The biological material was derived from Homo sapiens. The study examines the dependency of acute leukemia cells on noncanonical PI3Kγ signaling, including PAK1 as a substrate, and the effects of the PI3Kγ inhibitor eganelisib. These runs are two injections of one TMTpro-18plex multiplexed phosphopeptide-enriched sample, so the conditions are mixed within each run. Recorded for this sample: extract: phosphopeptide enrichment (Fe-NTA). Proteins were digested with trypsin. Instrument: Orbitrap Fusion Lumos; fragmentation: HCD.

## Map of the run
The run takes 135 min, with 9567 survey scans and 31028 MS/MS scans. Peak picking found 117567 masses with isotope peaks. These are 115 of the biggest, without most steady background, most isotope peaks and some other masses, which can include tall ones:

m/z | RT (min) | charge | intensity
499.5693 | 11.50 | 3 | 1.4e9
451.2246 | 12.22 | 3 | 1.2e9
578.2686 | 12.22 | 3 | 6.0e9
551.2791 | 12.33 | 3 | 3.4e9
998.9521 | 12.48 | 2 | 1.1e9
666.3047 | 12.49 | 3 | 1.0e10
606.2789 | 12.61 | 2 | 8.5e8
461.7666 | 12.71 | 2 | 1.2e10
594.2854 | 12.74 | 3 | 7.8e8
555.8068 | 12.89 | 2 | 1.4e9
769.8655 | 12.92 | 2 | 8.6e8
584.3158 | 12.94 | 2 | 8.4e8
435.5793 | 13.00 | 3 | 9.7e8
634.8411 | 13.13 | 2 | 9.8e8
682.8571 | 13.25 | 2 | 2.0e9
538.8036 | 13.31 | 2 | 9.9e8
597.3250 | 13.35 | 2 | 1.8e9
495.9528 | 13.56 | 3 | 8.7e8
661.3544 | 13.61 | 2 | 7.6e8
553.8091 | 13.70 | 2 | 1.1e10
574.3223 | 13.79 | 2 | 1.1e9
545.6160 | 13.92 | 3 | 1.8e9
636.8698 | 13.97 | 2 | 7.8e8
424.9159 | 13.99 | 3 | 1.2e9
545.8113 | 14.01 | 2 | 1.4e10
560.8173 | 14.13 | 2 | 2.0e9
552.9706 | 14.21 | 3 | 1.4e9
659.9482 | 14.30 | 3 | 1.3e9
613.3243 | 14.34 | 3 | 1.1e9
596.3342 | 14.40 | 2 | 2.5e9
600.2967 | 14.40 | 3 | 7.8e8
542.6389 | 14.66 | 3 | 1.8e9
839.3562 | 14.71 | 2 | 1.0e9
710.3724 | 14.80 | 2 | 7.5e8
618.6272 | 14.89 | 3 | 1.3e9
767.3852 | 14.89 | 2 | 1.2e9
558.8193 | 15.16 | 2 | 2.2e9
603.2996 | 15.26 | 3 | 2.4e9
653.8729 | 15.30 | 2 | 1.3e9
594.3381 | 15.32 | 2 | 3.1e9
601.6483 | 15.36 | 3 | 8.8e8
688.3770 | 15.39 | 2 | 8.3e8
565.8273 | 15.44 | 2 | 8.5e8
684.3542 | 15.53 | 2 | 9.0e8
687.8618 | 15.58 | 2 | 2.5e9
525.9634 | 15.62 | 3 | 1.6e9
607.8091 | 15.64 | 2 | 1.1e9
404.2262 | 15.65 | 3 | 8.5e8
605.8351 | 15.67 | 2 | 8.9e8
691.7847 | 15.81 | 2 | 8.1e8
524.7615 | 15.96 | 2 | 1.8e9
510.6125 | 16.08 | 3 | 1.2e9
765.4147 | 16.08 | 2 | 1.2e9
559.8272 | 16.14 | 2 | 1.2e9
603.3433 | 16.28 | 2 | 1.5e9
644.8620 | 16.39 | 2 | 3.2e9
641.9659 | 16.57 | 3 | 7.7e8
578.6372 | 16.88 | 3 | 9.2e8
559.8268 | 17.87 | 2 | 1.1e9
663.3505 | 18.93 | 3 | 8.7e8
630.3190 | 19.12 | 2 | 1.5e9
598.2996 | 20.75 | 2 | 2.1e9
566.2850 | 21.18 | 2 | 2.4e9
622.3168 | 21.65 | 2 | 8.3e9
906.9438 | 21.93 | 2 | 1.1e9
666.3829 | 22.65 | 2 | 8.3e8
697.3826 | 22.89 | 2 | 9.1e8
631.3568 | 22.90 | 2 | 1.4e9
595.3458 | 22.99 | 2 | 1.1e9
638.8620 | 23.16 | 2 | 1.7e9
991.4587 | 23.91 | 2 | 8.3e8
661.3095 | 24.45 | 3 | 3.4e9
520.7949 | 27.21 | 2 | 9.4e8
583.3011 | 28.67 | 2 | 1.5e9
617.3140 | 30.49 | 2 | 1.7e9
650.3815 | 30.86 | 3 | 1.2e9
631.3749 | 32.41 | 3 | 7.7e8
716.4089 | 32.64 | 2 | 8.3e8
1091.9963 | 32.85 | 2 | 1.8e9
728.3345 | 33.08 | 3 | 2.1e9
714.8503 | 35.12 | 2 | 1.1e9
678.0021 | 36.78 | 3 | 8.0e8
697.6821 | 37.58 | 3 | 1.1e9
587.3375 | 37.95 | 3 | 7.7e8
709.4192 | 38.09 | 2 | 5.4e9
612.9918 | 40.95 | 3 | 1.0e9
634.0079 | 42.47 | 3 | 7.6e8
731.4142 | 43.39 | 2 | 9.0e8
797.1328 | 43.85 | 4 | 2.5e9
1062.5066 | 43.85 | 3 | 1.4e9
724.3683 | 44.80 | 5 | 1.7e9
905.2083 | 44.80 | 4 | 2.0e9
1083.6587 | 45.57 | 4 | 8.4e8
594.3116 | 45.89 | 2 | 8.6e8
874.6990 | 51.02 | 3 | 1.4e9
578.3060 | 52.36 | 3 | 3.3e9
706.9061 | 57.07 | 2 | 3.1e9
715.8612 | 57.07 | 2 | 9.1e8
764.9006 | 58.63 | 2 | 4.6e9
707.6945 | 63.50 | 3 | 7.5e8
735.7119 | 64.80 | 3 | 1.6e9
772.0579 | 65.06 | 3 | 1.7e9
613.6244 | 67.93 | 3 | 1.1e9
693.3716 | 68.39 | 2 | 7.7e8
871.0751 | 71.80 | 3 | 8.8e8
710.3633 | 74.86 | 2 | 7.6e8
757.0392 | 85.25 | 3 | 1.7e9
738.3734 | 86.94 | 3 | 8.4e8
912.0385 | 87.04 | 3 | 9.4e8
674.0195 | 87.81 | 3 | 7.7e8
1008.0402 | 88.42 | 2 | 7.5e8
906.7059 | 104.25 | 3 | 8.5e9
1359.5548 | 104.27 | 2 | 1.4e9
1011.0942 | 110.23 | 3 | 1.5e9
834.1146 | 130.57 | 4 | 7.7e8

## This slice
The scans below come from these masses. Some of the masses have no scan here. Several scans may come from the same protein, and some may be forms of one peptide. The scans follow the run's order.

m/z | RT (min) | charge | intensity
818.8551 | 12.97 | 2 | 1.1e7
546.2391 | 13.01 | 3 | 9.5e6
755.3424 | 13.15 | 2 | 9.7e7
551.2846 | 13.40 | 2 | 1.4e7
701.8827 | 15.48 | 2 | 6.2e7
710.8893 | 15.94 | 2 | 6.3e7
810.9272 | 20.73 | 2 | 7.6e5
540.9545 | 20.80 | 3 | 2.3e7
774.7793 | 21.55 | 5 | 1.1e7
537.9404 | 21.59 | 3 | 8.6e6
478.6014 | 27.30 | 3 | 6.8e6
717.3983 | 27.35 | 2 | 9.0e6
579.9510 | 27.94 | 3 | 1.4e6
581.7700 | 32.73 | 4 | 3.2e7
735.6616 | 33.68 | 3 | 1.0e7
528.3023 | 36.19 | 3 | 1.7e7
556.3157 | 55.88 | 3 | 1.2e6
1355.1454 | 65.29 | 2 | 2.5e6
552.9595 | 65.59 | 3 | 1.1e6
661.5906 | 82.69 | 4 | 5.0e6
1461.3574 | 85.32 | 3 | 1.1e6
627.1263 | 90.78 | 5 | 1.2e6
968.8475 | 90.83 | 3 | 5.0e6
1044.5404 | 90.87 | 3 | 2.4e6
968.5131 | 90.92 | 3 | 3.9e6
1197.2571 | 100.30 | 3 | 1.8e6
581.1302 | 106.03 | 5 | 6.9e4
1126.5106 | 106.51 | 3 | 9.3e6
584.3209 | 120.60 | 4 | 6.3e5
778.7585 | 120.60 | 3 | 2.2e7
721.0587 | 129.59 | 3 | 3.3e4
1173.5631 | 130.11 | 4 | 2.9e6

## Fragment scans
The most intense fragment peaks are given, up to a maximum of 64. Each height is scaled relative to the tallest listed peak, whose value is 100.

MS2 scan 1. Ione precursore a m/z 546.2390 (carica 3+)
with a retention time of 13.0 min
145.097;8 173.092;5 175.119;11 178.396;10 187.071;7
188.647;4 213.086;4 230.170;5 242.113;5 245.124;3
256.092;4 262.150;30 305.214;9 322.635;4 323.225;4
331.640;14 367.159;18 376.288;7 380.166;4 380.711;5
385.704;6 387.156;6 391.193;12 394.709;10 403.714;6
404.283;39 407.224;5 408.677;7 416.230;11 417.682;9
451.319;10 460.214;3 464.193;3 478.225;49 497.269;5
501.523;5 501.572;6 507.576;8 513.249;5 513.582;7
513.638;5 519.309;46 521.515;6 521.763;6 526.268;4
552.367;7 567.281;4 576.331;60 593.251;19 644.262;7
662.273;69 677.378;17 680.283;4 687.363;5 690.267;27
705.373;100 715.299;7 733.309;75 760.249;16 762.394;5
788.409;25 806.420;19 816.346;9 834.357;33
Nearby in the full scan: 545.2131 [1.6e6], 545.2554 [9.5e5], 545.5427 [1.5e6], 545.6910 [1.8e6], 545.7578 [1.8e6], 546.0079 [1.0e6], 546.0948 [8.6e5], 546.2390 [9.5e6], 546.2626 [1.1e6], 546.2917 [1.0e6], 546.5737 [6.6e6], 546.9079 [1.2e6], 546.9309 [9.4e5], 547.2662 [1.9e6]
Best candidate: [TMTpro]-VDGETAS[Phospho]DSESR [almost certain]
From: Phosphatidate cytidylyltransferase 2 (CDS2, O95674)
Labelled peaks:
- 145.097: int TA-CO
- 173.092: int TA
- 175.119: y1
- 187.071: int GE
- 245.124: y2-NH3
- 262.150: y2
- 305.214: intact tag
- 331.640: y6-H3PO4 2+
- 367.159: y7-H3PO4 2+
- 376.288: a1
- 391.193: y3
- 404.283: b1
- 417.682: y8-H3PO4 2+
- 460.214: y4-H2O
- 478.225: y4
- 513.582: p-H3PO4 3+
- 519.309: b2
- 576.331: b3
- 593.251: y5
- 662.273: y6-H3PO4
- 677.378: a4
- 687.363: b4-H2O
- 705.373: b4
- 733.309: y7-H3PO4
- 760.249: y6
- 788.409: b5-H2O
- 806.420: b5
- 834.357: y8-H3PO4

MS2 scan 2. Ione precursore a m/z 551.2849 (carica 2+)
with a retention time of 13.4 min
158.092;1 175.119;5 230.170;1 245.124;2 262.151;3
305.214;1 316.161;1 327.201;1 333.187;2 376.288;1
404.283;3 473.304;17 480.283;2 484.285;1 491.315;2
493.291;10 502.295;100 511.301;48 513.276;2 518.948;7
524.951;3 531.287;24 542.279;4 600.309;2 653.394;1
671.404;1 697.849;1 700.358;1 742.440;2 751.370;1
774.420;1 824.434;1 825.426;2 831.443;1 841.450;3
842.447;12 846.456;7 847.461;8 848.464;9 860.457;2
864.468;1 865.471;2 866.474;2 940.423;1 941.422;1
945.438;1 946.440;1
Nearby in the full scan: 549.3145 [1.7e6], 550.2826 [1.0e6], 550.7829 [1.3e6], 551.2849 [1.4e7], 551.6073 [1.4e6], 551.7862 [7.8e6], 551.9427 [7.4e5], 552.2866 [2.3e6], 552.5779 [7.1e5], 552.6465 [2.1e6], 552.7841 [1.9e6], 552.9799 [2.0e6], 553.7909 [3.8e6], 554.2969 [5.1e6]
Best candidate: [TMTpro]-VS[Phospho]PTASR [almost certain]
From: Tumor necrosis factor alpha-induced protein 3 (TNFAIP3, P21580)
Labelled peaks:
- 158.092: y1-NH3
- 175.119: y1
- 245.124: y2-NH3
- 262.151: y2
- 305.214: intact tag
- 316.161: y3-NH3
- 333.187: y3
- 376.288: a1
- 404.283: b1
- 473.304: b2-H3PO4
- 502.295: p-H3PO4 2+
- 513.276: y5-H2O
- 531.287: y5
- 542.279: p-H2O 2+
- 600.309: y6-H3PO4
- 671.404: b4-H3PO4
- 742.440: b5-H3PO4
- 751.370: b4-H2O

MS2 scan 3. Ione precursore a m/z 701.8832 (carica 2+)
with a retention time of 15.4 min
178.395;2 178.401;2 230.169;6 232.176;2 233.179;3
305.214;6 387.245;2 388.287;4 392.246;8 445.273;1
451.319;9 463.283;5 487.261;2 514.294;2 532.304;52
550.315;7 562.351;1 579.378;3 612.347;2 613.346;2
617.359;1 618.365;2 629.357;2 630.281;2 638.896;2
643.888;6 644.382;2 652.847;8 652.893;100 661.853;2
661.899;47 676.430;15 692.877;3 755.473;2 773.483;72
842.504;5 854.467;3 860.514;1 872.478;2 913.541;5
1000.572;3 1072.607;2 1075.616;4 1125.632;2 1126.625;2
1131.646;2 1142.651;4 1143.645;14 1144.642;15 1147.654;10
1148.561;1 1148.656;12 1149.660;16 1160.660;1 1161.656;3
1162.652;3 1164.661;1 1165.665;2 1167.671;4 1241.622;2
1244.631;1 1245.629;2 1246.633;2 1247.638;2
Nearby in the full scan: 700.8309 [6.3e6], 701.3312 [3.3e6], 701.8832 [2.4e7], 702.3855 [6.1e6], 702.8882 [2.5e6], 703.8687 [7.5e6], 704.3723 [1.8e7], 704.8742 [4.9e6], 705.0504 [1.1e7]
Best candidate: [TMTpro]-SAS[Phospho]PPQK[TMTpro] [almost certain]
From: RNA polymerase II elongation factor ELL (ELL, P55199)
Labelled peaks:
- 305.214: intact tag
- 387.245: y4 2+
- 392.246: b1
- 445.273: b2-H2O
- 451.319: y1
- 463.283: b2
- 532.304: b3-H3PO4
- 562.351: y2-NH3
- 579.378: y2
- 629.357: b4-H3PO4
- 630.281: b3
- 652.893: p-H3PO4 2+
- 676.430: y3
- 692.877: p-H2O 2+
- 755.473: y4-H2O
- 773.483: y4
- 842.504: y5-H3PO4
- 854.467: b6-H3PO4
- 913.541: y6-H3PO4

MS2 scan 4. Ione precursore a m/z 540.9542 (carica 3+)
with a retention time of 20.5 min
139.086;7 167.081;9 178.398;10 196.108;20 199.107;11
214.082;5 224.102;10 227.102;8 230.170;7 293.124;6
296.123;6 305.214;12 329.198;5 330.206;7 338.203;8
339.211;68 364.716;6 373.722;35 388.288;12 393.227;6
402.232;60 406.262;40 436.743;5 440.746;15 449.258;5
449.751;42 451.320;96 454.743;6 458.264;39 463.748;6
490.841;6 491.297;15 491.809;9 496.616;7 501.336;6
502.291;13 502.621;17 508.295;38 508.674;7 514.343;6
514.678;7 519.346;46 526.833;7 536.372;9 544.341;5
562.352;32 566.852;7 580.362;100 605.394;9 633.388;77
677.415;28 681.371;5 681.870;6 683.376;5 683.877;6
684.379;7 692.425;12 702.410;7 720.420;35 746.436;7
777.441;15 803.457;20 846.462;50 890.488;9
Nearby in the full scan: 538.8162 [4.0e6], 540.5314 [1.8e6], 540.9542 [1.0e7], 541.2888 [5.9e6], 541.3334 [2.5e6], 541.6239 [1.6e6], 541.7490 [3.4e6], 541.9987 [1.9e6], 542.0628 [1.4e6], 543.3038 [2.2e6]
Best candidate: [TMTpro]-TLNSGS[Phospho]PEK[TMTpro] [almost certain]
From: Condensin-2 complex subunit D3 (NCAPD3, P42695)
Labelled peaks:
- 199.107: int PE-CO
- 227.102: int PE
- 305.214: intact tag
- 330.206: y3-H2O 2+
- 339.211: y3 2+
- 373.722: y4-H3PO4 2+
- 402.232: y5-H3PO4 2+
- 406.262: b1
- 451.320: y1
- 501.336: b2-H2O
- 508.295: p-H3PO4 3+
- 519.346: b2
- 562.352: y2-H2O
- 580.362: y2
- 605.394: a3
- 633.388: b3
- 677.415: y3
- 692.425: a4
- 702.410: b4-H2O
- 720.420: b4
- 746.436: y4-H3PO4
- 777.441: b5
- 803.457: y5-H3PO4
- 846.462: b6-H3PO4
- 890.488: y6-H3PO4

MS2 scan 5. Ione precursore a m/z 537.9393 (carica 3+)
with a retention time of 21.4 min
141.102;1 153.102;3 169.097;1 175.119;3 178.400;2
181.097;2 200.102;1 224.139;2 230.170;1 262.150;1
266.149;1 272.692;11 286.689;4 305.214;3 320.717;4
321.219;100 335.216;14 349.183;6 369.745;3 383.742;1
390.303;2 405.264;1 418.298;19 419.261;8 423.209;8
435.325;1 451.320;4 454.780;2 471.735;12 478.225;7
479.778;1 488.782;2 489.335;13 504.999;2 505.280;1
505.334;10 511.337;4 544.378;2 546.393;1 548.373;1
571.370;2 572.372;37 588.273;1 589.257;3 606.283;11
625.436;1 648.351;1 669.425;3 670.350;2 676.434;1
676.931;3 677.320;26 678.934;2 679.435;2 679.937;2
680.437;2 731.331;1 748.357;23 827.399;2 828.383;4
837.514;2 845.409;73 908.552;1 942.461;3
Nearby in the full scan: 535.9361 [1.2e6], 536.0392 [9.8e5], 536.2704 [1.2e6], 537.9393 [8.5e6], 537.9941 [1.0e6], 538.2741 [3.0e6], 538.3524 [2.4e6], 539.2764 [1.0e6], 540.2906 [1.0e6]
Best candidate: [TMTpro]-LAT[Phospho]PPAAQESSR [almost certain]
From: Helicase ARIP4 (RAD54L2, Q9Y4B4)
Labelled peaks:
- 141.102: int PA-CO
- 169.097: int PA
- 175.119: y1
- 200.102: int AQ
- 262.150: y2
- 266.149: int PPA
- 305.214: intact tag
- 349.183: y3
- 390.303: a1
- 418.298: b1
- 423.209: y8 2+
- 471.735: y9 2+
- 478.225: y4
- 489.335: b2
- 505.280: p-H3PO4 3+
- 572.372: b3-H3PO4
- 588.273: y5-H2O
- 589.257: y5-NH3
- 606.283: y5
- 669.425: b4-H3PO4
- 670.350: b3
- 677.320: y6
- 731.331: y7-NH3
- 748.357: y7
- 827.399: y8-H2O
- 828.383: y8-NH3
- 837.514: b6-H3PO4
- 845.409: y8
- 908.552: b7-H3PO4
- 942.461: y9

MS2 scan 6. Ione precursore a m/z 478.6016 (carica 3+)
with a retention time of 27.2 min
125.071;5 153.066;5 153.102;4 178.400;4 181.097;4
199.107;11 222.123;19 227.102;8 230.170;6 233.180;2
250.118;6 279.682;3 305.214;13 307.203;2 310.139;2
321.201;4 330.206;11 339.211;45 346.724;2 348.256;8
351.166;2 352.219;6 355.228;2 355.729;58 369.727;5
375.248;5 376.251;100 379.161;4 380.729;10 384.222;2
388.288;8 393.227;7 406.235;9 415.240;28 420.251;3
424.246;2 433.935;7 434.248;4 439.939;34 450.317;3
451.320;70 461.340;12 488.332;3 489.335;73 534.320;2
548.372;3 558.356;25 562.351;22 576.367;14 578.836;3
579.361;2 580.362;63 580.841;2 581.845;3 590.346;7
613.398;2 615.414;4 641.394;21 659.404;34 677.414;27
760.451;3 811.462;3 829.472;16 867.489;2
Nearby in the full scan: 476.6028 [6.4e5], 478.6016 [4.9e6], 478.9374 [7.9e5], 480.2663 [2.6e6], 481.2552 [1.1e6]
Best candidate: [TMTpro]-AIST[Phospho]PEK[TMTpro] [highly likely]
From: Condensin-2 complex subunit D3 (NCAPD3, P42695)
Labelled peaks:
- 199.107: int PE-CO
- 227.102: int PE
- 305.214: intact tag
- 330.206: y3-H2O 2+
- 339.211: y3 2+
- 348.256: a1
- 376.251: b1
- 380.729: y4-H3PO4 2+
- 424.246: y5-H3PO4 2+
- 451.320: y1
- 461.340: a2
- 489.335: b2
- 548.372: a3
- 558.356: b3-H2O
- 562.351: y2-H2O
- 576.367: b3
- 580.362: y2
- 659.404: b4-H3PO4
- 677.414: y3
- 760.451: y4-H3PO4

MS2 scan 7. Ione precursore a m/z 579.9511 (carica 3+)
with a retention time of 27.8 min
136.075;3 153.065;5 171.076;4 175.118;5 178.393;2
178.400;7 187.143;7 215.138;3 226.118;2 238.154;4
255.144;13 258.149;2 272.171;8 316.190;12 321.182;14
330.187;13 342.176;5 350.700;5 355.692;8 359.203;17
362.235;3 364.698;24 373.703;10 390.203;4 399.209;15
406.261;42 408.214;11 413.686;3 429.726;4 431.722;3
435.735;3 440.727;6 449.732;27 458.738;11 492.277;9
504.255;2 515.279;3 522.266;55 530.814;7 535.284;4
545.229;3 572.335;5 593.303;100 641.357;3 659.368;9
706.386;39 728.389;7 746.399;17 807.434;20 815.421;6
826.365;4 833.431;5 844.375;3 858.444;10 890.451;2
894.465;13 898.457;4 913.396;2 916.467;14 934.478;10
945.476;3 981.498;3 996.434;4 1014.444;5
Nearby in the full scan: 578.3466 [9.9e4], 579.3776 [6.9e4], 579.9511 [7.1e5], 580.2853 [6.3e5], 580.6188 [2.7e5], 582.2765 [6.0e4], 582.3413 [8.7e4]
Best candidate: [TMTpro]-TPS[Phospho]SSSTLAYSPR [more likely than not]; or [TMTpro]-TPSS[Phospho]SSTLAYSPR [less likely]
The peaks do not settle the modification site.
From: E3 ubiquitin-protein ligase TRAF7 (TRAF7, Q6Q0C0)
Labelled peaks (best match):
- 136.075: imm. Y
- 175.118: y1
- 187.143: int TL-CO
- 215.138: int TL
- 255.144: y2-NH3
- 272.171: y2
- 342.176: y3-NH3
- 359.203: y3
- 406.261: b1
- 504.255: y4-H2O
- 522.266: y4
- 572.335: b3-H3PO4
- 593.303: y5
- 659.368: b4-H3PO4
- 706.386: y6
- 746.399: b5-H3PO4
- 807.434: y7
- 826.365: b5-H2O
- 833.431: b6-H3PO4
- 844.375: b5
- 894.465: y8
- 913.396: b6-H2O
- 934.478: b7-H3PO4
- 981.498: y9
- 1014.444: b7-H2O

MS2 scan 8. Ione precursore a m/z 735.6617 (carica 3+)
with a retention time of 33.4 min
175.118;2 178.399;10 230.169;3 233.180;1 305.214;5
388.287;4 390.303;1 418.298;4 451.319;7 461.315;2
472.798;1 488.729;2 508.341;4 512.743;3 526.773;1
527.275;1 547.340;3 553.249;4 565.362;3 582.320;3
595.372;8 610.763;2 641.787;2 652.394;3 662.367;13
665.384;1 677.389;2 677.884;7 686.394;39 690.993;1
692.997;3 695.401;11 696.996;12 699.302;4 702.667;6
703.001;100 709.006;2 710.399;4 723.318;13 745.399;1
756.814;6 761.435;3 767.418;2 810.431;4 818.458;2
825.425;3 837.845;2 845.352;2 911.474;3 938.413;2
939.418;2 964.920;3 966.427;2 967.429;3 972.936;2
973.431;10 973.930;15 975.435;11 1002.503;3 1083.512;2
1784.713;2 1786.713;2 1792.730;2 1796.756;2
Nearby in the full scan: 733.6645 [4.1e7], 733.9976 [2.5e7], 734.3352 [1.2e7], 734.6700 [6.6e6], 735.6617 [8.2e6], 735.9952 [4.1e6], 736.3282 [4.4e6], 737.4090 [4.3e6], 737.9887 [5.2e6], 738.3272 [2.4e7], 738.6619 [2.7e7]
Best candidate: none found

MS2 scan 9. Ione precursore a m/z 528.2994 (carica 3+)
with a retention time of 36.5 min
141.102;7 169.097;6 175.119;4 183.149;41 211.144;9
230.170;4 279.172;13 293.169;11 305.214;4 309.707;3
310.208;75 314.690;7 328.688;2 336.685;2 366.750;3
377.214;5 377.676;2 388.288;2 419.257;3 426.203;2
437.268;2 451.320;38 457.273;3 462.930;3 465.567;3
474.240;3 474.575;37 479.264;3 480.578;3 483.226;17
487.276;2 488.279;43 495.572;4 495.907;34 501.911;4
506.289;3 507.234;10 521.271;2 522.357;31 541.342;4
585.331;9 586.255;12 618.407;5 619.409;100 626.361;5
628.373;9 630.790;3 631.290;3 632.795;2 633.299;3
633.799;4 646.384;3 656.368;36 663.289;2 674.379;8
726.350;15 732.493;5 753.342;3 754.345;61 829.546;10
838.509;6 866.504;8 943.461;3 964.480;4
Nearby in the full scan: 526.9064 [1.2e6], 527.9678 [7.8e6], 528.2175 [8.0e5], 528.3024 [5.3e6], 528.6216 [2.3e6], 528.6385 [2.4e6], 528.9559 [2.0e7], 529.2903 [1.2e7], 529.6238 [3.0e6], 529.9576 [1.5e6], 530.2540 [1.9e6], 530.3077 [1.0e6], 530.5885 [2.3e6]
Best candidate: [TMTpro]-GGS[Phospho]PAPLPAK[TMTpro] [almost certain]
From: BRD4-interacting chromatin-remodeling complex-associated protein (BICRA, Q9NZM4)
Labelled peaks:
- 141.102: int PA-CO
- 169.097: int PA
- 183.149: int PL-CO
- 211.144: int PL
- 305.214: intact tag
- 310.208: y3 2+
- 366.750: y4 2+
- 419.257: b2
- 451.320: y1
- 488.279: b3-H3PO4
- 522.357: y2
- 585.331: b4-H3PO4
- 586.255: b3
- 619.409: y3
- 656.368: b5-H3PO4
- 726.350: a5
- 732.493: y4
- 754.345: b5
- 829.546: y5
- 866.504: b7-H3PO4
- 964.480: b7

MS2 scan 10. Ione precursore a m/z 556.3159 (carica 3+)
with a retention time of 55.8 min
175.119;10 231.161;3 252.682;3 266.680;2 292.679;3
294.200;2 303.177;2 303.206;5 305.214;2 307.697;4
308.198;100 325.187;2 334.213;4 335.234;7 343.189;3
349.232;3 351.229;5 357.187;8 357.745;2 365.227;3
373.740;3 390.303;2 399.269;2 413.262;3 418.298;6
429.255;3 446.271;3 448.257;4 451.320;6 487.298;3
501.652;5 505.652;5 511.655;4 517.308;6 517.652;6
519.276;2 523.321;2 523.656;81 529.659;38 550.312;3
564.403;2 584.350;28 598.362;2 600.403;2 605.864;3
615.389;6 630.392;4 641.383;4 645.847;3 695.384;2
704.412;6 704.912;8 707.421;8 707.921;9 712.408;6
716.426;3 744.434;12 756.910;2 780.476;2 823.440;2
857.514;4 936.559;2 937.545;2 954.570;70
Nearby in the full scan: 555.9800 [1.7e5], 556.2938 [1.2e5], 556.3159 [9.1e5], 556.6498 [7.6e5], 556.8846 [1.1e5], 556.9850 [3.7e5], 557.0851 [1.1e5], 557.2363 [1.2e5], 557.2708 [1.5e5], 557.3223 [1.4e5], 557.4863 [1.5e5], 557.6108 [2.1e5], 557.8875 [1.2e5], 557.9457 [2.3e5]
Best candidate: [TMTpro]-RAT[Phospho]PINLASAIR [almost certain]
From: RNA polymerase II elongation factor ELL (ELL, P55199)
Labelled peaks:
- 175.119: y1
- 231.161: b1 2+
- 266.680: b2 2+
- 305.214: intact tag
- 308.198: b3-H3PO4 2+
- 325.187: int PIN
- 357.187: b3 2+
- 413.262: b5-H3PO4 2+
- 446.271: y4
- 517.308: y5
- 519.276: b6 2+
- 523.656: p-H3PO4 3+
- 550.312: p-H2O 3+
- 605.864: b9-H3PO4 2+
- 615.389: b3-H3PO4
- 630.392: y6
- 641.383: b10-H3PO4 2+
- 645.847: b9-H2O 2+
- 744.434: y7
- 857.514: y8
- 936.559: y9-H2O
- 937.545: y9-NH3
- 954.570: y9

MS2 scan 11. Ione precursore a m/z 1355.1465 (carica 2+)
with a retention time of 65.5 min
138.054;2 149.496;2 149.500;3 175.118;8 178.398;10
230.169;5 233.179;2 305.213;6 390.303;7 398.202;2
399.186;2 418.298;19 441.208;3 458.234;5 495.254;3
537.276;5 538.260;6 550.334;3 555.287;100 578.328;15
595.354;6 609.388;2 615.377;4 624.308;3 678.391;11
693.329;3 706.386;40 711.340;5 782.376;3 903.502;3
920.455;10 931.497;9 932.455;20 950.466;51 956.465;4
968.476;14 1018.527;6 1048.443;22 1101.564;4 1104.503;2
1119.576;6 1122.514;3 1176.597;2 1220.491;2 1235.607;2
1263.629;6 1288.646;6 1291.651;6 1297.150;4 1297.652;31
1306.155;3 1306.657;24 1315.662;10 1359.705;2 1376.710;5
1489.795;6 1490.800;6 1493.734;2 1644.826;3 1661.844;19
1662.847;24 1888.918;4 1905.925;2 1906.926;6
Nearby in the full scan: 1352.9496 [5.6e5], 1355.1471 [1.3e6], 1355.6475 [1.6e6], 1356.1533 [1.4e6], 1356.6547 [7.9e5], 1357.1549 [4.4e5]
Best candidate: [TMTpro]-LC[Carbamidomethyl]QPQSTGSLLGDPAASS[Phospho]PPGER [highly likely]
From: RNA polymerase II elongation factor ELL (ELL, P55199)
Labelled peaks:
- 175.118: y1
- 305.213: intact tag
- 390.303: a1
- 418.298: b1
- 441.208: y4-NH3
- 458.234: y4
- 537.276: y5-H2O
- 538.260: y5-NH3
- 550.334: a2
- 555.287: y5
- 578.328: b2
- 624.308: y6-H3PO4
- 678.391: a3
- 706.386: b3
- 711.340: y7-H3PO4
- 782.376: y8-H3PO4
- 903.502: a5
- 931.497: b5
- 950.466: y10-H3PO4
- 1018.527: b6
- 1048.443: y10
- 1101.564: b7-H2O
- 1119.576: b7
- 1122.514: y12-H3PO4
- 1176.597: b8
- 1220.491: y12
- 1235.607: y13-H3PO4
- 1263.629: b9
- 1306.155: p-H3PO4 2+
- 1376.710: b10
- 1489.795: b11
- 1490.800: b11 iso1
- 1644.826: b13-NH3
- 1661.844: b13
- 1662.847: b13 iso1
- 1905.925: y20-H3PO4

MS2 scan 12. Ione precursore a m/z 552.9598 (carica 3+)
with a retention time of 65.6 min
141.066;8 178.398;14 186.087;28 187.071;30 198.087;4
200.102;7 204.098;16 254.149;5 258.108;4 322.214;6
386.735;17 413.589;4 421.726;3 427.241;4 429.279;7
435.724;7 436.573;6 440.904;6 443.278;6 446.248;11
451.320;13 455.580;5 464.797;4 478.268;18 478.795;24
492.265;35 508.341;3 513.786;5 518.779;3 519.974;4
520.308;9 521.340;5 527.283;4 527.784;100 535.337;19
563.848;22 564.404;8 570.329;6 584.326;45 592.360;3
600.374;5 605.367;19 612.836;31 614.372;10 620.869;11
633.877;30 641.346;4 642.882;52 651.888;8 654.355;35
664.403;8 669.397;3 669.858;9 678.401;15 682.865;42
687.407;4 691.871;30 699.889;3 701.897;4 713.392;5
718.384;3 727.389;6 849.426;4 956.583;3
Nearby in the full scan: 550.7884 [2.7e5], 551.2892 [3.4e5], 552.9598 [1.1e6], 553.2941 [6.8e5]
Best candidate: [TMTpro]-RLS[Phospho]ELALGTGAQG [almost certain]
From: [F-actin]-monooxygenase MICAL1 (MICAL1, Q8TDZ2)
Labelled peaks:
- 186.087: y2-H2O
- 187.071: y2-NH3
- 200.102: int AQ
- 204.098: y2
- 258.108: y3-NH3
- 322.214: b3-H3PO4 2+
- 386.735: b4-H3PO4 2+
- 435.724: b4 2+
- 443.278: b5-H3PO4 2+
- 478.795: b6-H3PO4 2+
- 492.265: b5 2+
- 518.779: b6-H2O 2+
- 527.784: b6 2+
- 535.337: b7-H3PO4 2+
- 563.848: b8-H3PO4 2+
- 584.326: b7 2+
- 612.836: b8 2+
- 614.372: b9-H3PO4 2+
- 642.882: b10-H3PO4 2+
- 654.355: b9-H2O 2+
- 678.401: b11-H3PO4 2+
- 682.865: b10-H2O 2+
- 691.871: b10 2+
- 718.384: b11-H2O 2+
- 727.389: b11 2+
- 956.583: b6-H3PO4

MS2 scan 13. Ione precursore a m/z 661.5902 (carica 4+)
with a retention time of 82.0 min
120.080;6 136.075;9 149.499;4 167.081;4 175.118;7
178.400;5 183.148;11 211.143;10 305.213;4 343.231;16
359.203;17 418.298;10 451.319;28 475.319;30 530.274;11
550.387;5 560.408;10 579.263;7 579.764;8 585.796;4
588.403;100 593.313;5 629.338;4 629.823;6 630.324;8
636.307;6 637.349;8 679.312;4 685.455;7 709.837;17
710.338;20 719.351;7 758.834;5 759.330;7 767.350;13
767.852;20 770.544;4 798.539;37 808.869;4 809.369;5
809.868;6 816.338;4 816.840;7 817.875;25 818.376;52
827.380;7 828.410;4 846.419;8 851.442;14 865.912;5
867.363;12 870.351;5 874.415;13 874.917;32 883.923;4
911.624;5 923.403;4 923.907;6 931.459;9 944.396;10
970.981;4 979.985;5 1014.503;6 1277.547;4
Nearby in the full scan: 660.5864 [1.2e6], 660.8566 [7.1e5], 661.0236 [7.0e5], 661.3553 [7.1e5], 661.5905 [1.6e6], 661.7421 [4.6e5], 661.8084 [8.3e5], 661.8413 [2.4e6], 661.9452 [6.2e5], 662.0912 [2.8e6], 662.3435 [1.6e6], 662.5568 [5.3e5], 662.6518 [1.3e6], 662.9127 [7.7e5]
Best candidate: [TMTpro]-LGLPLLTDC[Carbamidomethyl]AQPSRPHGS[Phospho]PSR [highly likely]
From: RNA polymerase II elongation factor ELL (ELL, P55199)
Labelled peaks:
- 175.118: y1
- 183.148: int LP-CO
- 211.143: int LP
- 305.213: intact tag
- 359.203: y3
- 418.298: b1
- 475.319: b2
- 530.274: y10-H3PO4 2+
- 560.408: a3
- 579.263: y10 2+
- 579.764: y10 2+ iso1
- 588.403: b3
- 629.823: y12-H3PO4 2+
- 630.324: y12-H3PO4 2+ iso1
- 685.455: b4
- 709.837: y13-H3PO4 2+
- 710.338: y13-H3PO4 2+ iso1
- 719.351: y7-H3PO4
- 767.350: y14-H3PO4 2+
- 767.852: y14-H3PO4 2+ iso1
- 770.544: a5
- 798.539: b5
- 816.338: y14 2+
- 816.840: y14 2+ iso1
- 817.875: y15-H3PO4 2+
- 874.415: y16-H3PO4 2+
- 911.624: b6
- 923.403: y16 2+
- 923.907: y16 2+ iso1

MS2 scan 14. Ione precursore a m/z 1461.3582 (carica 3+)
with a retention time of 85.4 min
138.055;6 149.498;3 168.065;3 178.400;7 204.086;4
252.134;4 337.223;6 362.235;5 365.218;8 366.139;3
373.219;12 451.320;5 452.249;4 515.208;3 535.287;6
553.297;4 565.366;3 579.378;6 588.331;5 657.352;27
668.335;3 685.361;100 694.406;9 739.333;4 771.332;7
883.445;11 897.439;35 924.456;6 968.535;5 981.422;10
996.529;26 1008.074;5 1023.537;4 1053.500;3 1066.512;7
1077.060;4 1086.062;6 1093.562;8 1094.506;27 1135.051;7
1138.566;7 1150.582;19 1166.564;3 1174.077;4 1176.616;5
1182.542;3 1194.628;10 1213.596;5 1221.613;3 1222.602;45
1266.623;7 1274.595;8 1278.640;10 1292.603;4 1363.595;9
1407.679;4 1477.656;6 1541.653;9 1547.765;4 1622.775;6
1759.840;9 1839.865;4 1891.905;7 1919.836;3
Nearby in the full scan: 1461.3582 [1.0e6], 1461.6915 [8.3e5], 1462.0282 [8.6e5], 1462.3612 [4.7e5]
Best candidate: [TMTpro]-GPES[Phospho]PELPTPSENSMPPGLSTPTASQEGAGPVPDPSQPTR as its M+1 isotope [highly likely]
From: [F-actin]-monooxygenase MICAL1 (MICAL1, Q8TDZ2)
Labelled peaks:
- 252.134: int PPG
- 362.235: b1
- 365.218: int PPGL
- 373.219: y3
- 452.249: int PPGLS
- 515.208: int PSENS
- 553.297: int PPGLST
- 588.331: b3
- 657.352: b4-H3PO4
- 668.335: y6-NH3
- 685.361: y6
- 883.445: b6-H3PO4
- 897.439: y8
- 981.422: b6
- 1066.512: a7
- 1093.562: y10
- 1094.506: b7
- 1150.582: y11
- 1174.077: y24 2+
- 1194.628: b9-H3PO4
- 1213.596: y25-H2O 2+
- 1221.613: y12
- 1222.602: y25 2+
- 1274.595: b9-H2O
- 1278.640: y13
- 1292.603: b9
- 1407.679: y14
- 1622.775: y16
- 1839.865: b15-H3PO4
- 1891.905: y19
- 1919.836: b15-H2O

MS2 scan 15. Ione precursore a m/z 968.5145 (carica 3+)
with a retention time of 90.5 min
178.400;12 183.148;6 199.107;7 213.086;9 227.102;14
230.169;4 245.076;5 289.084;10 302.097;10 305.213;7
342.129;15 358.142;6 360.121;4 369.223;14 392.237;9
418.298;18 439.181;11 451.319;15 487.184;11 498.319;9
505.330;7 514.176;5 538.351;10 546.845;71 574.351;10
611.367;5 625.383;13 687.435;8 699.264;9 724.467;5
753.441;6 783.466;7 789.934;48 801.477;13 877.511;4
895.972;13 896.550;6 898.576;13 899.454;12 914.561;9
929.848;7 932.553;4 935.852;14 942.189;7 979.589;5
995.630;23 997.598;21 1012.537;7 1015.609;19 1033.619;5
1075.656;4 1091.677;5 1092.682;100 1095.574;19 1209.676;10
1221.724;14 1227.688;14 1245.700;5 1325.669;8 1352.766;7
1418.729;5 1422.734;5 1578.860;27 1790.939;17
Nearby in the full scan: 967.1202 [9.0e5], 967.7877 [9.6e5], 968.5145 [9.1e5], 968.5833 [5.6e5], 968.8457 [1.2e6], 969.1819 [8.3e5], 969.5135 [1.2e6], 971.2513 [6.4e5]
Best candidate: [TMTpro]-LSS[Phospho]LNLTPDPEMEPPPK[TMTpro]PPR [highly likely]
From: [F-actin]-monooxygenase MICAL1 (MICAL1, Q8TDZ2)
Labelled peaks:
- 199.107: int TP
- 213.086: int PD
- 227.102: int PE
- 305.213: intact tag
- 342.129: int DPE
- 358.142: int PEM
- 369.223: y3
- 418.298: b1
- 439.181: int PDPE
- 487.184: int PEME
- 498.319: y6 2+
- 505.330: b2
- 546.845: y7 2+
- 574.351: b3-H3PO4
- 611.367: y8 2+
- 687.435: b4-H3PO4
- 699.264: int PDPEME
- 724.467: int PPPK[TMTpro]
- 789.934: y11 2+
- 801.477: b5-H3PO4
- 895.972: y13 2+
- 898.576: y5
- 899.454: b5
- 914.561: b6-H3PO4
- 935.852: p-H3PO4 3+
- 995.630: y6
- 1012.537: b6
- 1015.609: b7-H3PO4
- 1075.656: y7-NH3
- 1092.682: y7
- 1095.574: b7-H2O
- 1221.724: y8
- 1227.688: b9-H3PO4
- 1325.669: b9
- 1352.766: y9
- 1578.860: y11
- 1790.939: y13

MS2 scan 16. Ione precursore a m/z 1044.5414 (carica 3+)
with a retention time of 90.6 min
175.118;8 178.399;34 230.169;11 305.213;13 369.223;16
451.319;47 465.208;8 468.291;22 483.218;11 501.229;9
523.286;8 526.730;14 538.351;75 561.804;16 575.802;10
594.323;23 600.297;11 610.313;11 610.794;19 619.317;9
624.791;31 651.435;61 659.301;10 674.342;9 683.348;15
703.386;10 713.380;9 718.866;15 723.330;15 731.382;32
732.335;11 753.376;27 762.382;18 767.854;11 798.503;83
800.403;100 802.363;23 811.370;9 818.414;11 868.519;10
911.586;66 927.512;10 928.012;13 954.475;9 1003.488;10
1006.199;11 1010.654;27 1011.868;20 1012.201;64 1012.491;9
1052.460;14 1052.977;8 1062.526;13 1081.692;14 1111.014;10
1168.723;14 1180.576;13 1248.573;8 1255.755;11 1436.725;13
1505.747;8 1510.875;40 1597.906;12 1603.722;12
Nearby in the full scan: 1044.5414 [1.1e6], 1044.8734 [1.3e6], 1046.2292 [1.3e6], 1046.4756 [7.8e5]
Best candidate: [TMTpro]-SMAHS[Phospho]PGPVSQASPGTSSAVLFLSK[TMTpro] [almost certain]
From: [F-actin]-monooxygenase MICAL1 (MICAL1, Q8TDZ2)
Labelled peaks:
- 305.213: intact tag
- 451.319: y1
- 501.229: int PGTSSA
- 523.286: b2
- 526.730: b7 2+
- 538.351: y2
- 575.802: b9-H3PO4 2+
- 594.323: b3
- 619.317: b10-H3PO4 2+
- 624.791: b9 2+
- 651.435: y3
- 659.301: b10-H2O 2+
- 683.348: b11-H3PO4 2+
- 703.386: a4
- 718.866: b12-H3PO4 2+
- 723.330: b11-H2O 2+
- 731.382: b4
- 732.335: b11 2+
- 762.382: b13-H3PO4 2+
- 767.854: b12 2+
- 798.503: y4
- 800.403: b5-H3PO4
- 802.363: b13-H2O 2+
- 811.370: b13 2+
- 911.586: y5
- 954.475: b7-H3PO4
- 1010.654: y6
- 1012.491: b19-H3PO4 2+
- 1052.460: b7
- 1052.977: b19-NH3 2+
- 1081.692: y7
- 1111.014: b20 2+
- 1168.723: y8
- 1248.573: b9
- 1255.755: y9
- 1436.725: b12-H3PO4
- 1510.875: y12
- 1597.906: y13
- 1603.722: b13-H2O

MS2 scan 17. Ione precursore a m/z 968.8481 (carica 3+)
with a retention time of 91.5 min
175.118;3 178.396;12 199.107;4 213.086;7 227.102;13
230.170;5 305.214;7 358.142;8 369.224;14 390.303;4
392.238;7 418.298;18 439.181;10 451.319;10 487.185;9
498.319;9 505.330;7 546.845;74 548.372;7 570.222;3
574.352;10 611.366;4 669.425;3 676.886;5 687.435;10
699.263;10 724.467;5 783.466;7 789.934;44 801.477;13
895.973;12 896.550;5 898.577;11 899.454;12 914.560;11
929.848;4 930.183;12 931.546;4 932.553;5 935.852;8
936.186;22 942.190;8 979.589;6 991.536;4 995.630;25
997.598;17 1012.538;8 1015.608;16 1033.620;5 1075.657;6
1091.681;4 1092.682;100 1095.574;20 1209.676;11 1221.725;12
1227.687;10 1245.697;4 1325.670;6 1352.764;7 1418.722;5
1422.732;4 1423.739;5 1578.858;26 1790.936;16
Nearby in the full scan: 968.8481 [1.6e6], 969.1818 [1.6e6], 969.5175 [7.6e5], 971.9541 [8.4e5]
Best candidate: [TMTpro]-LSS[Phospho]LNLTPDPEMEPPPK[TMTpro]PPR as its M+1 isotope [highly likely]
From: [F-actin]-monooxygenase MICAL1 (MICAL1, Q8TDZ2)
Labelled peaks:
- 175.118: y1
- 199.107: int TP
- 213.086: int PD
- 227.102: int PE
- 305.214: intact tag
- 358.142: int PEM
- 369.224: y3
- 390.303: a1
- 418.298: b1
- 439.181: int PDPE
- 487.185: int PEME
- 498.319: y6 2+
- 505.330: b2
- 546.845: y7 2+
- 570.222: int PDPEM
- 574.352: b3-H3PO4
- 611.366: y8 2+
- 676.886: y9 2+
- 687.435: b4-H3PO4
- 699.263: int PDPEME
- 724.467: int PPPK[TMTpro]
- 789.934: y11 2+
- 801.477: b5-H3PO4
- 895.973: y13 2+
- 898.577: y5
- 899.454: b5
- 914.560: b6-H3PO4
- 935.852: p-H3PO4 3+
- 936.186: p-H3PO4 3+ iso1
- 995.630: y6
- 1012.538: b6
- 1015.608: b7-H3PO4
- 1075.657: y7-NH3
- 1092.682: y7
- 1095.574: b7-H2O
- 1221.725: y8
- 1227.687: b9-H3PO4
- 1325.670: b9
- 1352.764: y9
- 1578.858: y11
- 1790.936: y13

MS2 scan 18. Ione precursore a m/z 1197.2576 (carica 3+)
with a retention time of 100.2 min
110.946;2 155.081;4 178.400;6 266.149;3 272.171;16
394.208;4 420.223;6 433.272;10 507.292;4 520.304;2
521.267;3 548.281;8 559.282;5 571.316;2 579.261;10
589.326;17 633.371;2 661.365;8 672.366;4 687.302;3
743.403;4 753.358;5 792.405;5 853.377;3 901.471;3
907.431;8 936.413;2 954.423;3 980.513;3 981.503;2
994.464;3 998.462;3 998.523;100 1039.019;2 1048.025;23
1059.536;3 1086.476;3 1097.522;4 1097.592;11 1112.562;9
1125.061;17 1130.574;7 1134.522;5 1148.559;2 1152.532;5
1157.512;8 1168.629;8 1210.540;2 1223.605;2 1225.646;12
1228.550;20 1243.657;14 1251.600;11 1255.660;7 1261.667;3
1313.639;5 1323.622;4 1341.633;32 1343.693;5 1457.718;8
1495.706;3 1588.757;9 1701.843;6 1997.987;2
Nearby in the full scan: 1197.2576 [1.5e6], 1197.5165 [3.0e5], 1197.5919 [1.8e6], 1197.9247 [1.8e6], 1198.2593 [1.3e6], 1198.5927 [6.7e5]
Best candidate: [TMTpro]-QSS[Phospho]PSTNAALPGPPAQLMDSSAVPGTALGTEPR [almost certain]
From: Helicase ARIP4 (RAD54L2, Q9Y4B4)
Labelled peaks:
- 155.081: int PG
- 266.149: int PPA
- 272.171: y2
- 394.208: int PPAQ
- 420.223: int PGPPA
- 433.272: b1
- 507.292: int PPAQL
- 520.304: b2
- 548.281: int PGPPAQ
- 559.282: y5
- 589.326: b3-H3PO4
- 672.366: y6
- 687.302: b3
- 743.403: y7
- 853.377: b5-H2O
- 901.471: y9
- 954.423: b6-H2O
- 980.513: y10-H2O
- 981.503: y10-NH3
- 998.523: y10
- 1039.019: y21-H2O 2+
- 1048.025: y21 2+
- 1059.536: b8-H3PO4
- 1086.476: b7
- 1097.592: y11
- 1125.061: y23 2+
- 1130.574: b9-H3PO4
- 1157.512: b8
- 1168.629: y12
- 1210.540: b9-H2O
- 1228.550: b9
- 1243.657: b10-H3PO4
- 1255.660: y13
- 1313.639: a10
- 1323.622: b10-H2O
- 1341.633: b10
- 1457.718: y15
- 1495.706: b12
- 1588.757: y16
- 1701.843: y17
- 1997.987: y20

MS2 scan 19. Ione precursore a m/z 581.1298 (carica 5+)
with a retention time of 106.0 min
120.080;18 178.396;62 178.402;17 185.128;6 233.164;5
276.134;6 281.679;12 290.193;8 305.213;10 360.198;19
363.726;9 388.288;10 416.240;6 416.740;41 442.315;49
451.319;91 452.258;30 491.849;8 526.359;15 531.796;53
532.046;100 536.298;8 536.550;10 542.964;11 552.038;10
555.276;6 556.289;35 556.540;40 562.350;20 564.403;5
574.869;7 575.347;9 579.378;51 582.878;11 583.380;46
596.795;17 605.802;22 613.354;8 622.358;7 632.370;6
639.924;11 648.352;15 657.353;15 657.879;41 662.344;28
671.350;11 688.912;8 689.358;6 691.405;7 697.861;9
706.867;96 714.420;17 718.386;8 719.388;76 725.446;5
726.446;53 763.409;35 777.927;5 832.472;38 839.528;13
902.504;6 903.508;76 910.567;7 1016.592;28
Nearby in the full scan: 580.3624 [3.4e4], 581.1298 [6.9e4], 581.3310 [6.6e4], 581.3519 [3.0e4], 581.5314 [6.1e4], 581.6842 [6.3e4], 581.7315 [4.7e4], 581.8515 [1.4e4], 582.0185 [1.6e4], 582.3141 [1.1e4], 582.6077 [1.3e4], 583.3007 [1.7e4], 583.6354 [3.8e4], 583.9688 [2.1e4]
Best candidate: [TMTpro]-ARPMS[Phospho]LSTIAILNS[Phospho]VK[TMTpro]K[TMTpro] [about even]; or [TMTpro]-ARPMSLS[Phospho]TIAILNS[Phospho]VK[TMTpro]K[TMTpro] [less likely]; or [TMTpro]-ARPMSLST[Phospho]IAILNS[Phospho]VK[TMTpro]K[TMTpro] [less likely]
The peaks do not settle the modification site.
From: Condensin-2 complex subunit D3 (NCAPD3, P42695)
Labelled peaks (best match):
- 305.213: intact tag
- 442.315: y2 2+
- 451.319: y1
- 491.849: y3 2+
- 526.359: y4-H3PO4 2+
- 555.276: b7-H2O 2+
- 575.347: y4 2+
- 583.380: y5-H3PO4 2+
- 605.802: b8-H2O 2+
- 622.358: b9-H3PO4 2+
- 632.370: y5 2+
- 639.924: y6-H3PO4 2+
- 657.879: b10-H3PO4 2+
- 662.344: b9-H2O 2+
- 671.350: b9 2+
- 688.912: y6 2+
- 697.861: b10-H2O 2+
- 706.867: b10 2+
- 714.420: b11-H3PO4 2+
- 763.409: b11 2+
Probable second peptide in the scan: [TMTpro]-VDEAIALFQK[TMTpro] [z=3] - y2 579.378, b3 648.352, b4 719.388, y3 726.446, b5 832.472, y4 839.528, b6 903.508, y5 910.567, b7 1016.592

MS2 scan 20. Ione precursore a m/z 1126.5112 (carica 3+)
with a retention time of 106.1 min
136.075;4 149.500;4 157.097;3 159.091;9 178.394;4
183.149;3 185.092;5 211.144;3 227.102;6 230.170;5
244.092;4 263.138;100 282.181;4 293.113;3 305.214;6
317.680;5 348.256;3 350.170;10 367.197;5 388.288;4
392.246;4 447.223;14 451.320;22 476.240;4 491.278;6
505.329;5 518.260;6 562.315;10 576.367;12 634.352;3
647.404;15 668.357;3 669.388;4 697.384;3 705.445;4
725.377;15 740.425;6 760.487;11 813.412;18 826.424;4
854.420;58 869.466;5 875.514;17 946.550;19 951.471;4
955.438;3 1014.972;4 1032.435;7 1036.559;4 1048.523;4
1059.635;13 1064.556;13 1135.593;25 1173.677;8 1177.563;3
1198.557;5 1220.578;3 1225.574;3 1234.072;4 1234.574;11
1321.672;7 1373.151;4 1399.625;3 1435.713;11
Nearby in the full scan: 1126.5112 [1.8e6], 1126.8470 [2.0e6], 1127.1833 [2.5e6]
Best candidate: [TMTpro]-GEAYEPLAWNPEES[Phospho]TGGPHSAPPTAPSPF [about even]; or [TMTpro]-GEAYEPLAWNPEESTGGPHS[Phospho]APPTAPSPF [less likely]; or [TMTpro]-GEAYEPLAWNPEEST[Phospho]GGPHSAPPTAPSPF [less likely]
The peaks do not settle the modification site.
From: Tumor necrosis factor alpha-induced protein 3 (TNFAIP3, P21580)
Labelled peaks (best match):
- 136.075: imm. Y
- 157.097: int PS-CO
- 159.091: imm. W
- 183.149: int PL-CO
- 185.092: int PS
- 211.144: int PL
- 227.102: int EP
- 263.138: y2
- 282.181: int PLA
- 293.113: int YE
- 305.214: intact tag
- 350.170: y3
- 367.197: int APPT
- 447.223: y4
- 491.278: b2
- 518.260: y5
- 562.315: b3
- 697.384: a4
- 725.377: b4
- 813.412: y8
- 826.424: a5
- 854.420: b5
- 951.471: b6
- 1036.559: a7
- 1064.556: b7
- 1135.593: b8
- 1198.557: b20-H3PO4 2+
- 1234.072: b21-H3PO4 2+
- 1234.574: b21-H3PO4 2+ iso1
- 1321.672: b9
- 1435.713: b10

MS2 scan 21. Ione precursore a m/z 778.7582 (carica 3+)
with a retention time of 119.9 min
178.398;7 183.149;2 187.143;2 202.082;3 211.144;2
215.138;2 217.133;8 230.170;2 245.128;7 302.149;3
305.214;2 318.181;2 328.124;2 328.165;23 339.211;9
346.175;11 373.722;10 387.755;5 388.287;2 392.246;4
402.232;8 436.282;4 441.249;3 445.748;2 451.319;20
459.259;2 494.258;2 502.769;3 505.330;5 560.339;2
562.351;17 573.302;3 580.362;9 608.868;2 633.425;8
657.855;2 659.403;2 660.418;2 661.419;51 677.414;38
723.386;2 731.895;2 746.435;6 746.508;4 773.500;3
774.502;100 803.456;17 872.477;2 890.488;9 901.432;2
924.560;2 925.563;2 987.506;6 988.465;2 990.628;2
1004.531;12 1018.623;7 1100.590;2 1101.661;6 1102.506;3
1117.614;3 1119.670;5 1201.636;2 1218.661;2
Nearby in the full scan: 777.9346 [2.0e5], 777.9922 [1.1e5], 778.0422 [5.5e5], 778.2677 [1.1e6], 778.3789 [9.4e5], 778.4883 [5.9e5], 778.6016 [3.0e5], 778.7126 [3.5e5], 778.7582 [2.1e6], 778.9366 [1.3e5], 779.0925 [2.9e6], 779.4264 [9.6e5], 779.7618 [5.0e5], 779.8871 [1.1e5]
Against scan 4, the neutral mass is about 713.41 Da heavier. The peaks in common include that scan's y1, y2, y3 and y3 2+. Moved by the same mass: that scan's b1 to 1119.670 (b8 here).
Best candidate: [TMTpro]-SLGVLPFTLNSGS[Phospho]PEK[TMTpro] [almost certain]
From: Condensin-2 complex subunit D3 (NCAPD3, P42695)
Labelled peaks:
- 183.149: int LP-CO
- 187.143: int TL-CO
- 202.082: int NS
- 211.144: int LP
- 215.138: int TL
- 217.133: int PF-CO
- 245.128: int PF
- 305.214: intact tag
- 328.165: int PFT-H2O
- 339.211: y3 2+
- 346.175: int PFT
- 373.722: y4-H3PO4 2+
- 392.246: b1
- 402.232: y5-H3PO4 2+
- 445.748: y6-H3PO4 2+
- 451.319: y1
- 459.259: int LPFT
- 502.769: y7-H3PO4 2+
- 505.330: b2
- 562.351: b3
- 573.302: int PFTLN
- 580.362: y2
- 633.425: a4
- 659.403: y3-H2O
- 661.419: b4
- 677.414: y3
- 731.895: y11-H3PO4 2+
- 746.435: y4-H3PO4
- 746.508: a5
- 774.502: b5
- 803.456: y5-H3PO4
- 890.488: y6-H3PO4
- 901.432: y5
- 988.465: y6
- 990.628: a7
- 1004.531: y7-H3PO4
- 1018.623: b7
- 1101.661: b8-H2O
- 1102.506: y7
- 1117.614: y8-H3PO4
- 1119.670: b8
- 1218.661: y9-H3PO4

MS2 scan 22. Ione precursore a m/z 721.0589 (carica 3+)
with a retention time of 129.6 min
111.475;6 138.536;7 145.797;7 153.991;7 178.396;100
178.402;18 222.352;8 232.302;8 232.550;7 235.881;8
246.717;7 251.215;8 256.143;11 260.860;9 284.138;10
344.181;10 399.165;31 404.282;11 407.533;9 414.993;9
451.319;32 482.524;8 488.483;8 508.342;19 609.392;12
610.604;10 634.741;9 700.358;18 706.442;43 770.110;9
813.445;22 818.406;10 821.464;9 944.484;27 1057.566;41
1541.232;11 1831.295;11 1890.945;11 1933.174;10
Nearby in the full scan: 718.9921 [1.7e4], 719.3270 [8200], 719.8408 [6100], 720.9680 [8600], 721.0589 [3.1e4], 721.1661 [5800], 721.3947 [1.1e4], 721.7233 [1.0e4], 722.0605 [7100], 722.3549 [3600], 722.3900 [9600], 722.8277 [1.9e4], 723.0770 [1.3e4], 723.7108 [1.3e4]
Best candidate: no peptide assigned

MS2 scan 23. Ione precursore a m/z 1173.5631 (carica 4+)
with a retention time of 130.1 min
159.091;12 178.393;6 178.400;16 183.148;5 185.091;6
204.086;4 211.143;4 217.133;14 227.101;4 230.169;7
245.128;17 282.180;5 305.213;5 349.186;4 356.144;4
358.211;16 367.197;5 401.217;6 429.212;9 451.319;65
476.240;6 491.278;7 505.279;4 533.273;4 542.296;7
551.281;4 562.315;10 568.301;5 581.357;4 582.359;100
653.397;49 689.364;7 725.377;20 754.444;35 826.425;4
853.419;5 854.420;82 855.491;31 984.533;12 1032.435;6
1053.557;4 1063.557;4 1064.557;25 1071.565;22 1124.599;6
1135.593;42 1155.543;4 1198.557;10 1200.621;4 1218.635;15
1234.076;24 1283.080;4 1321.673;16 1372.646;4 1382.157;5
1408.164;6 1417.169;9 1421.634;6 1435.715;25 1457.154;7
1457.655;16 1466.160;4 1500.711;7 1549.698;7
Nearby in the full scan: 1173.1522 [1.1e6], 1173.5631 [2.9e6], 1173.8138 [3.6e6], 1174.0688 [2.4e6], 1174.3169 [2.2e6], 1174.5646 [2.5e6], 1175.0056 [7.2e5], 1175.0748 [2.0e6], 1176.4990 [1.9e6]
Best candidate: [TMTpro]-GEAYEPLAWNPEES[Phospho]TGGPHSAPPTAPSPFLFSETTAMK[TMTpro] as its M+1 isotope [about even]; or [TMTpro]-GEAYEPLAWNPEEST[Phospho]GGPHSAPPTAPSPFLFSETTAMK[TMTpro] as its M+1 isotope [less likely]; or [TMTpro]-GEAYEPLAWNPEESTGGPHS[Phospho]APPTAPSPFLFSETTAMK[TMTpro] as its M+1 isotope [less likely]
The peaks do not settle the modification site.
From: Tumor necrosis factor alpha-induced protein 3 (TNFAIP3, P21580)
Labelled peaks (best match):
- 159.091: imm. W
- 183.148: int PL-CO
- 185.091: int PS
- 211.143: int PL
- 217.133: int PF-CO
- 227.101: int EP
- 245.128: int PF
- 282.180: int PLA
- 305.213: intact tag
- 356.144: int PEE
- 358.211: int PFL
- 367.197: int APPT
- 429.212: int PSPF
- 451.319: y1
- 491.278: b2
- 505.279: int PFLF
- 542.296: int PSPFL
- 551.281: int PPTAPS
- 562.315: b3
- 582.359: y2
- 653.397: y3
- 689.364: int PSPFLF
- 725.377: b4
- 754.444: y4
- 826.425: a5
- 854.420: b5
- 855.491: y5
- 984.533: y6
- 1053.557: y7-H2O
- 1063.557: y17 2+
- 1064.557: b7
- 1071.565: y7
- 1135.593: b8
- 1198.557: b20-H3PO4 2+
- 1200.621: y8-H2O
- 1218.635: y8
- 1234.076: b21-H3PO4 2+
- 1321.673: b9
- 1417.169: b25-H3PO4 2+
- 1421.634: b24-H2O 2+
- 1435.715: b10
- 1457.154: b25-H2O 2+
- 1457.655: b25-NH3 2+
- 1466.160: b25 2+
- 1549.698: b27-NH3 2+

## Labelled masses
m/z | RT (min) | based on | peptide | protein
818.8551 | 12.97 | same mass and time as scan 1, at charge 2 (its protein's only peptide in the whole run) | [TMTpro]-VDGETAS[Phospho]DSESR | CDS2 (rests on one peptide)
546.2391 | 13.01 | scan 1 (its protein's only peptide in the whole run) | [TMTpro]-VDGETAS[Phospho]DSESR | CDS2 (rests on one peptide)
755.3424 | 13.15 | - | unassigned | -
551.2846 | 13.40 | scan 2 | [TMTpro]-VS[Phospho]PTASR | TNFAIP3
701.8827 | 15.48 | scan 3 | [TMTpro]-SAS[Phospho]PPQK[TMTpro] | ELL
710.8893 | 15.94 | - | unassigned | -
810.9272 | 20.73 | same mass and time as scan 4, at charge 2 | [TMTpro]-TLNSGS[Phospho]PEK[TMTpro] | NCAPD3
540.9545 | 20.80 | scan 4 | [TMTpro]-TLNSGS[Phospho]PEK[TMTpro] | NCAPD3
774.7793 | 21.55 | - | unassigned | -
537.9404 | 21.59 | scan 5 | [TMTpro]-LAT[Phospho]PPAAQESSR | RAD54L2
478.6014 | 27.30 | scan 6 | [TMTpro]-AIST[Phospho]PEK[TMTpro] | NCAPD3
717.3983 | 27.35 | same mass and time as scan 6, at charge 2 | [TMTpro]-AIST[Phospho]PEK[TMTpro] | NCAPD3
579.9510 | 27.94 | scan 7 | [TMTpro]-TPS[Phospho]SSSTLAYSPR (site uncertain) | TRAF7
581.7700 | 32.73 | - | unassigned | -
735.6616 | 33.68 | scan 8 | unassigned | -
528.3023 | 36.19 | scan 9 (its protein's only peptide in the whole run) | [TMTpro]-GGS[Phospho]PAPLPAK[TMTpro] | BICRA (rests on one peptide)
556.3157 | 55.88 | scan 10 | [TMTpro]-RAT[Phospho]PINLASAIR | ELL
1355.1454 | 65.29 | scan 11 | [TMTpro]-LC[Carbamidomethyl]QPQSTGSLLGDPAASS[Phospho]PPGER | ELL
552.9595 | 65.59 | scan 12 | [TMTpro]-RLS[Phospho]ELALGTGAQG | MICAL1
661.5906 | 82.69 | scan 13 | [TMTpro]-LGLPLLTDC[Carbamidomethyl]AQPSRPHGS[Phospho]PSR | ELL
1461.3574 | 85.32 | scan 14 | [TMTpro]-GPES[Phospho]PELPTPSENSMPPGLSTPTASQEGAGPVPDPSQPTR as its M+1 isotope | MICAL1
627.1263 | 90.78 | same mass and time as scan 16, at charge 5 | [TMTpro]-SMAHS[Phospho]PGPVSQASPGTSSAVLFLSK[TMTpro] | MICAL1
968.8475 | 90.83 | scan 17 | [TMTpro]-LSS[Phospho]LNLTPDPEMEPPPK[TMTpro]PPR as its M+1 isotope | MICAL1
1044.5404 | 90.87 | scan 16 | [TMTpro]-SMAHS[Phospho]PGPVSQASPGTSSAVLFLSK[TMTpro] | MICAL1
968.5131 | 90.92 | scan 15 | [TMTpro]-LSS[Phospho]LNLTPDPEMEPPPK[TMTpro]PPR | MICAL1
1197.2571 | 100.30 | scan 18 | [TMTpro]-QSS[Phospho]PSTNAALPGPPAQLMDSSAVPGTALGTEPR | RAD54L2
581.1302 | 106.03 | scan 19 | [TMTpro]-ARPMS[Phospho]LSTIAILNS[Phospho]VK[TMTpro]K[TMTpro] (site uncertain) | NCAPD3
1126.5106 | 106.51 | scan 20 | [TMTpro]-GEAYEPLAWNPEES[Phospho]TGGPHSAPPTAPSPF (site uncertain) | TNFAIP3
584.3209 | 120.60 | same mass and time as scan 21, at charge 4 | [TMTpro]-SLGVLPFTLNSGS[Phospho]PEK[TMTpro] | NCAPD3
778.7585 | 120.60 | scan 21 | [TMTpro]-SLGVLPFTLNSGS[Phospho]PEK[TMTpro] | NCAPD3
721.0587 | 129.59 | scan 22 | unassigned | -
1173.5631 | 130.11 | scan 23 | [TMTpro]-GEAYEPLAWNPEES[Phospho]TGGPHSAPPTAPSPFLFSETTAMK[TMTpro] as its M+1 isotope (site uncertain) | TNFAIP3

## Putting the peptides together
- Scans 2, 20 and 23: 3 peptides of Tumor necrosis factor alpha-induced protein 3 (TNFAIP3, P21580). These scans cover residues 440-477 and 644-650 of its 790 residues.
- Scans 3, 10, 11 and 13: 4 peptides of RNA polymerase II elongation factor ELL (ELL, P55199). These scans cover residues 178-189, 292-314, 317-323 and 425-445 of its 621 residues.
- Scans 4, 6, 19 and 21: 4 peptides of Condensin-2 complex subunit D3 (NCAPD3, P42695). These scans cover residues 1344-1360, 1372-1387 and 1412-1418 of its 1498 residues.
- Scans 5 and 18: 2 peptides of Helicase ARIP4 (RAD54L2, Q9Y4B4). These scans cover residues 1193-1225 and 1258-1269 of its 1467 residues.
- Scans 12, 14, 15, 16 and 17: 4 peptides of [F-actin]-monooxygenase MICAL1 (MICAL1, Q8TDZ2). These scans cover residues 613-637, 764-803, 816-835 and 1055-1067 of its 1067 residues.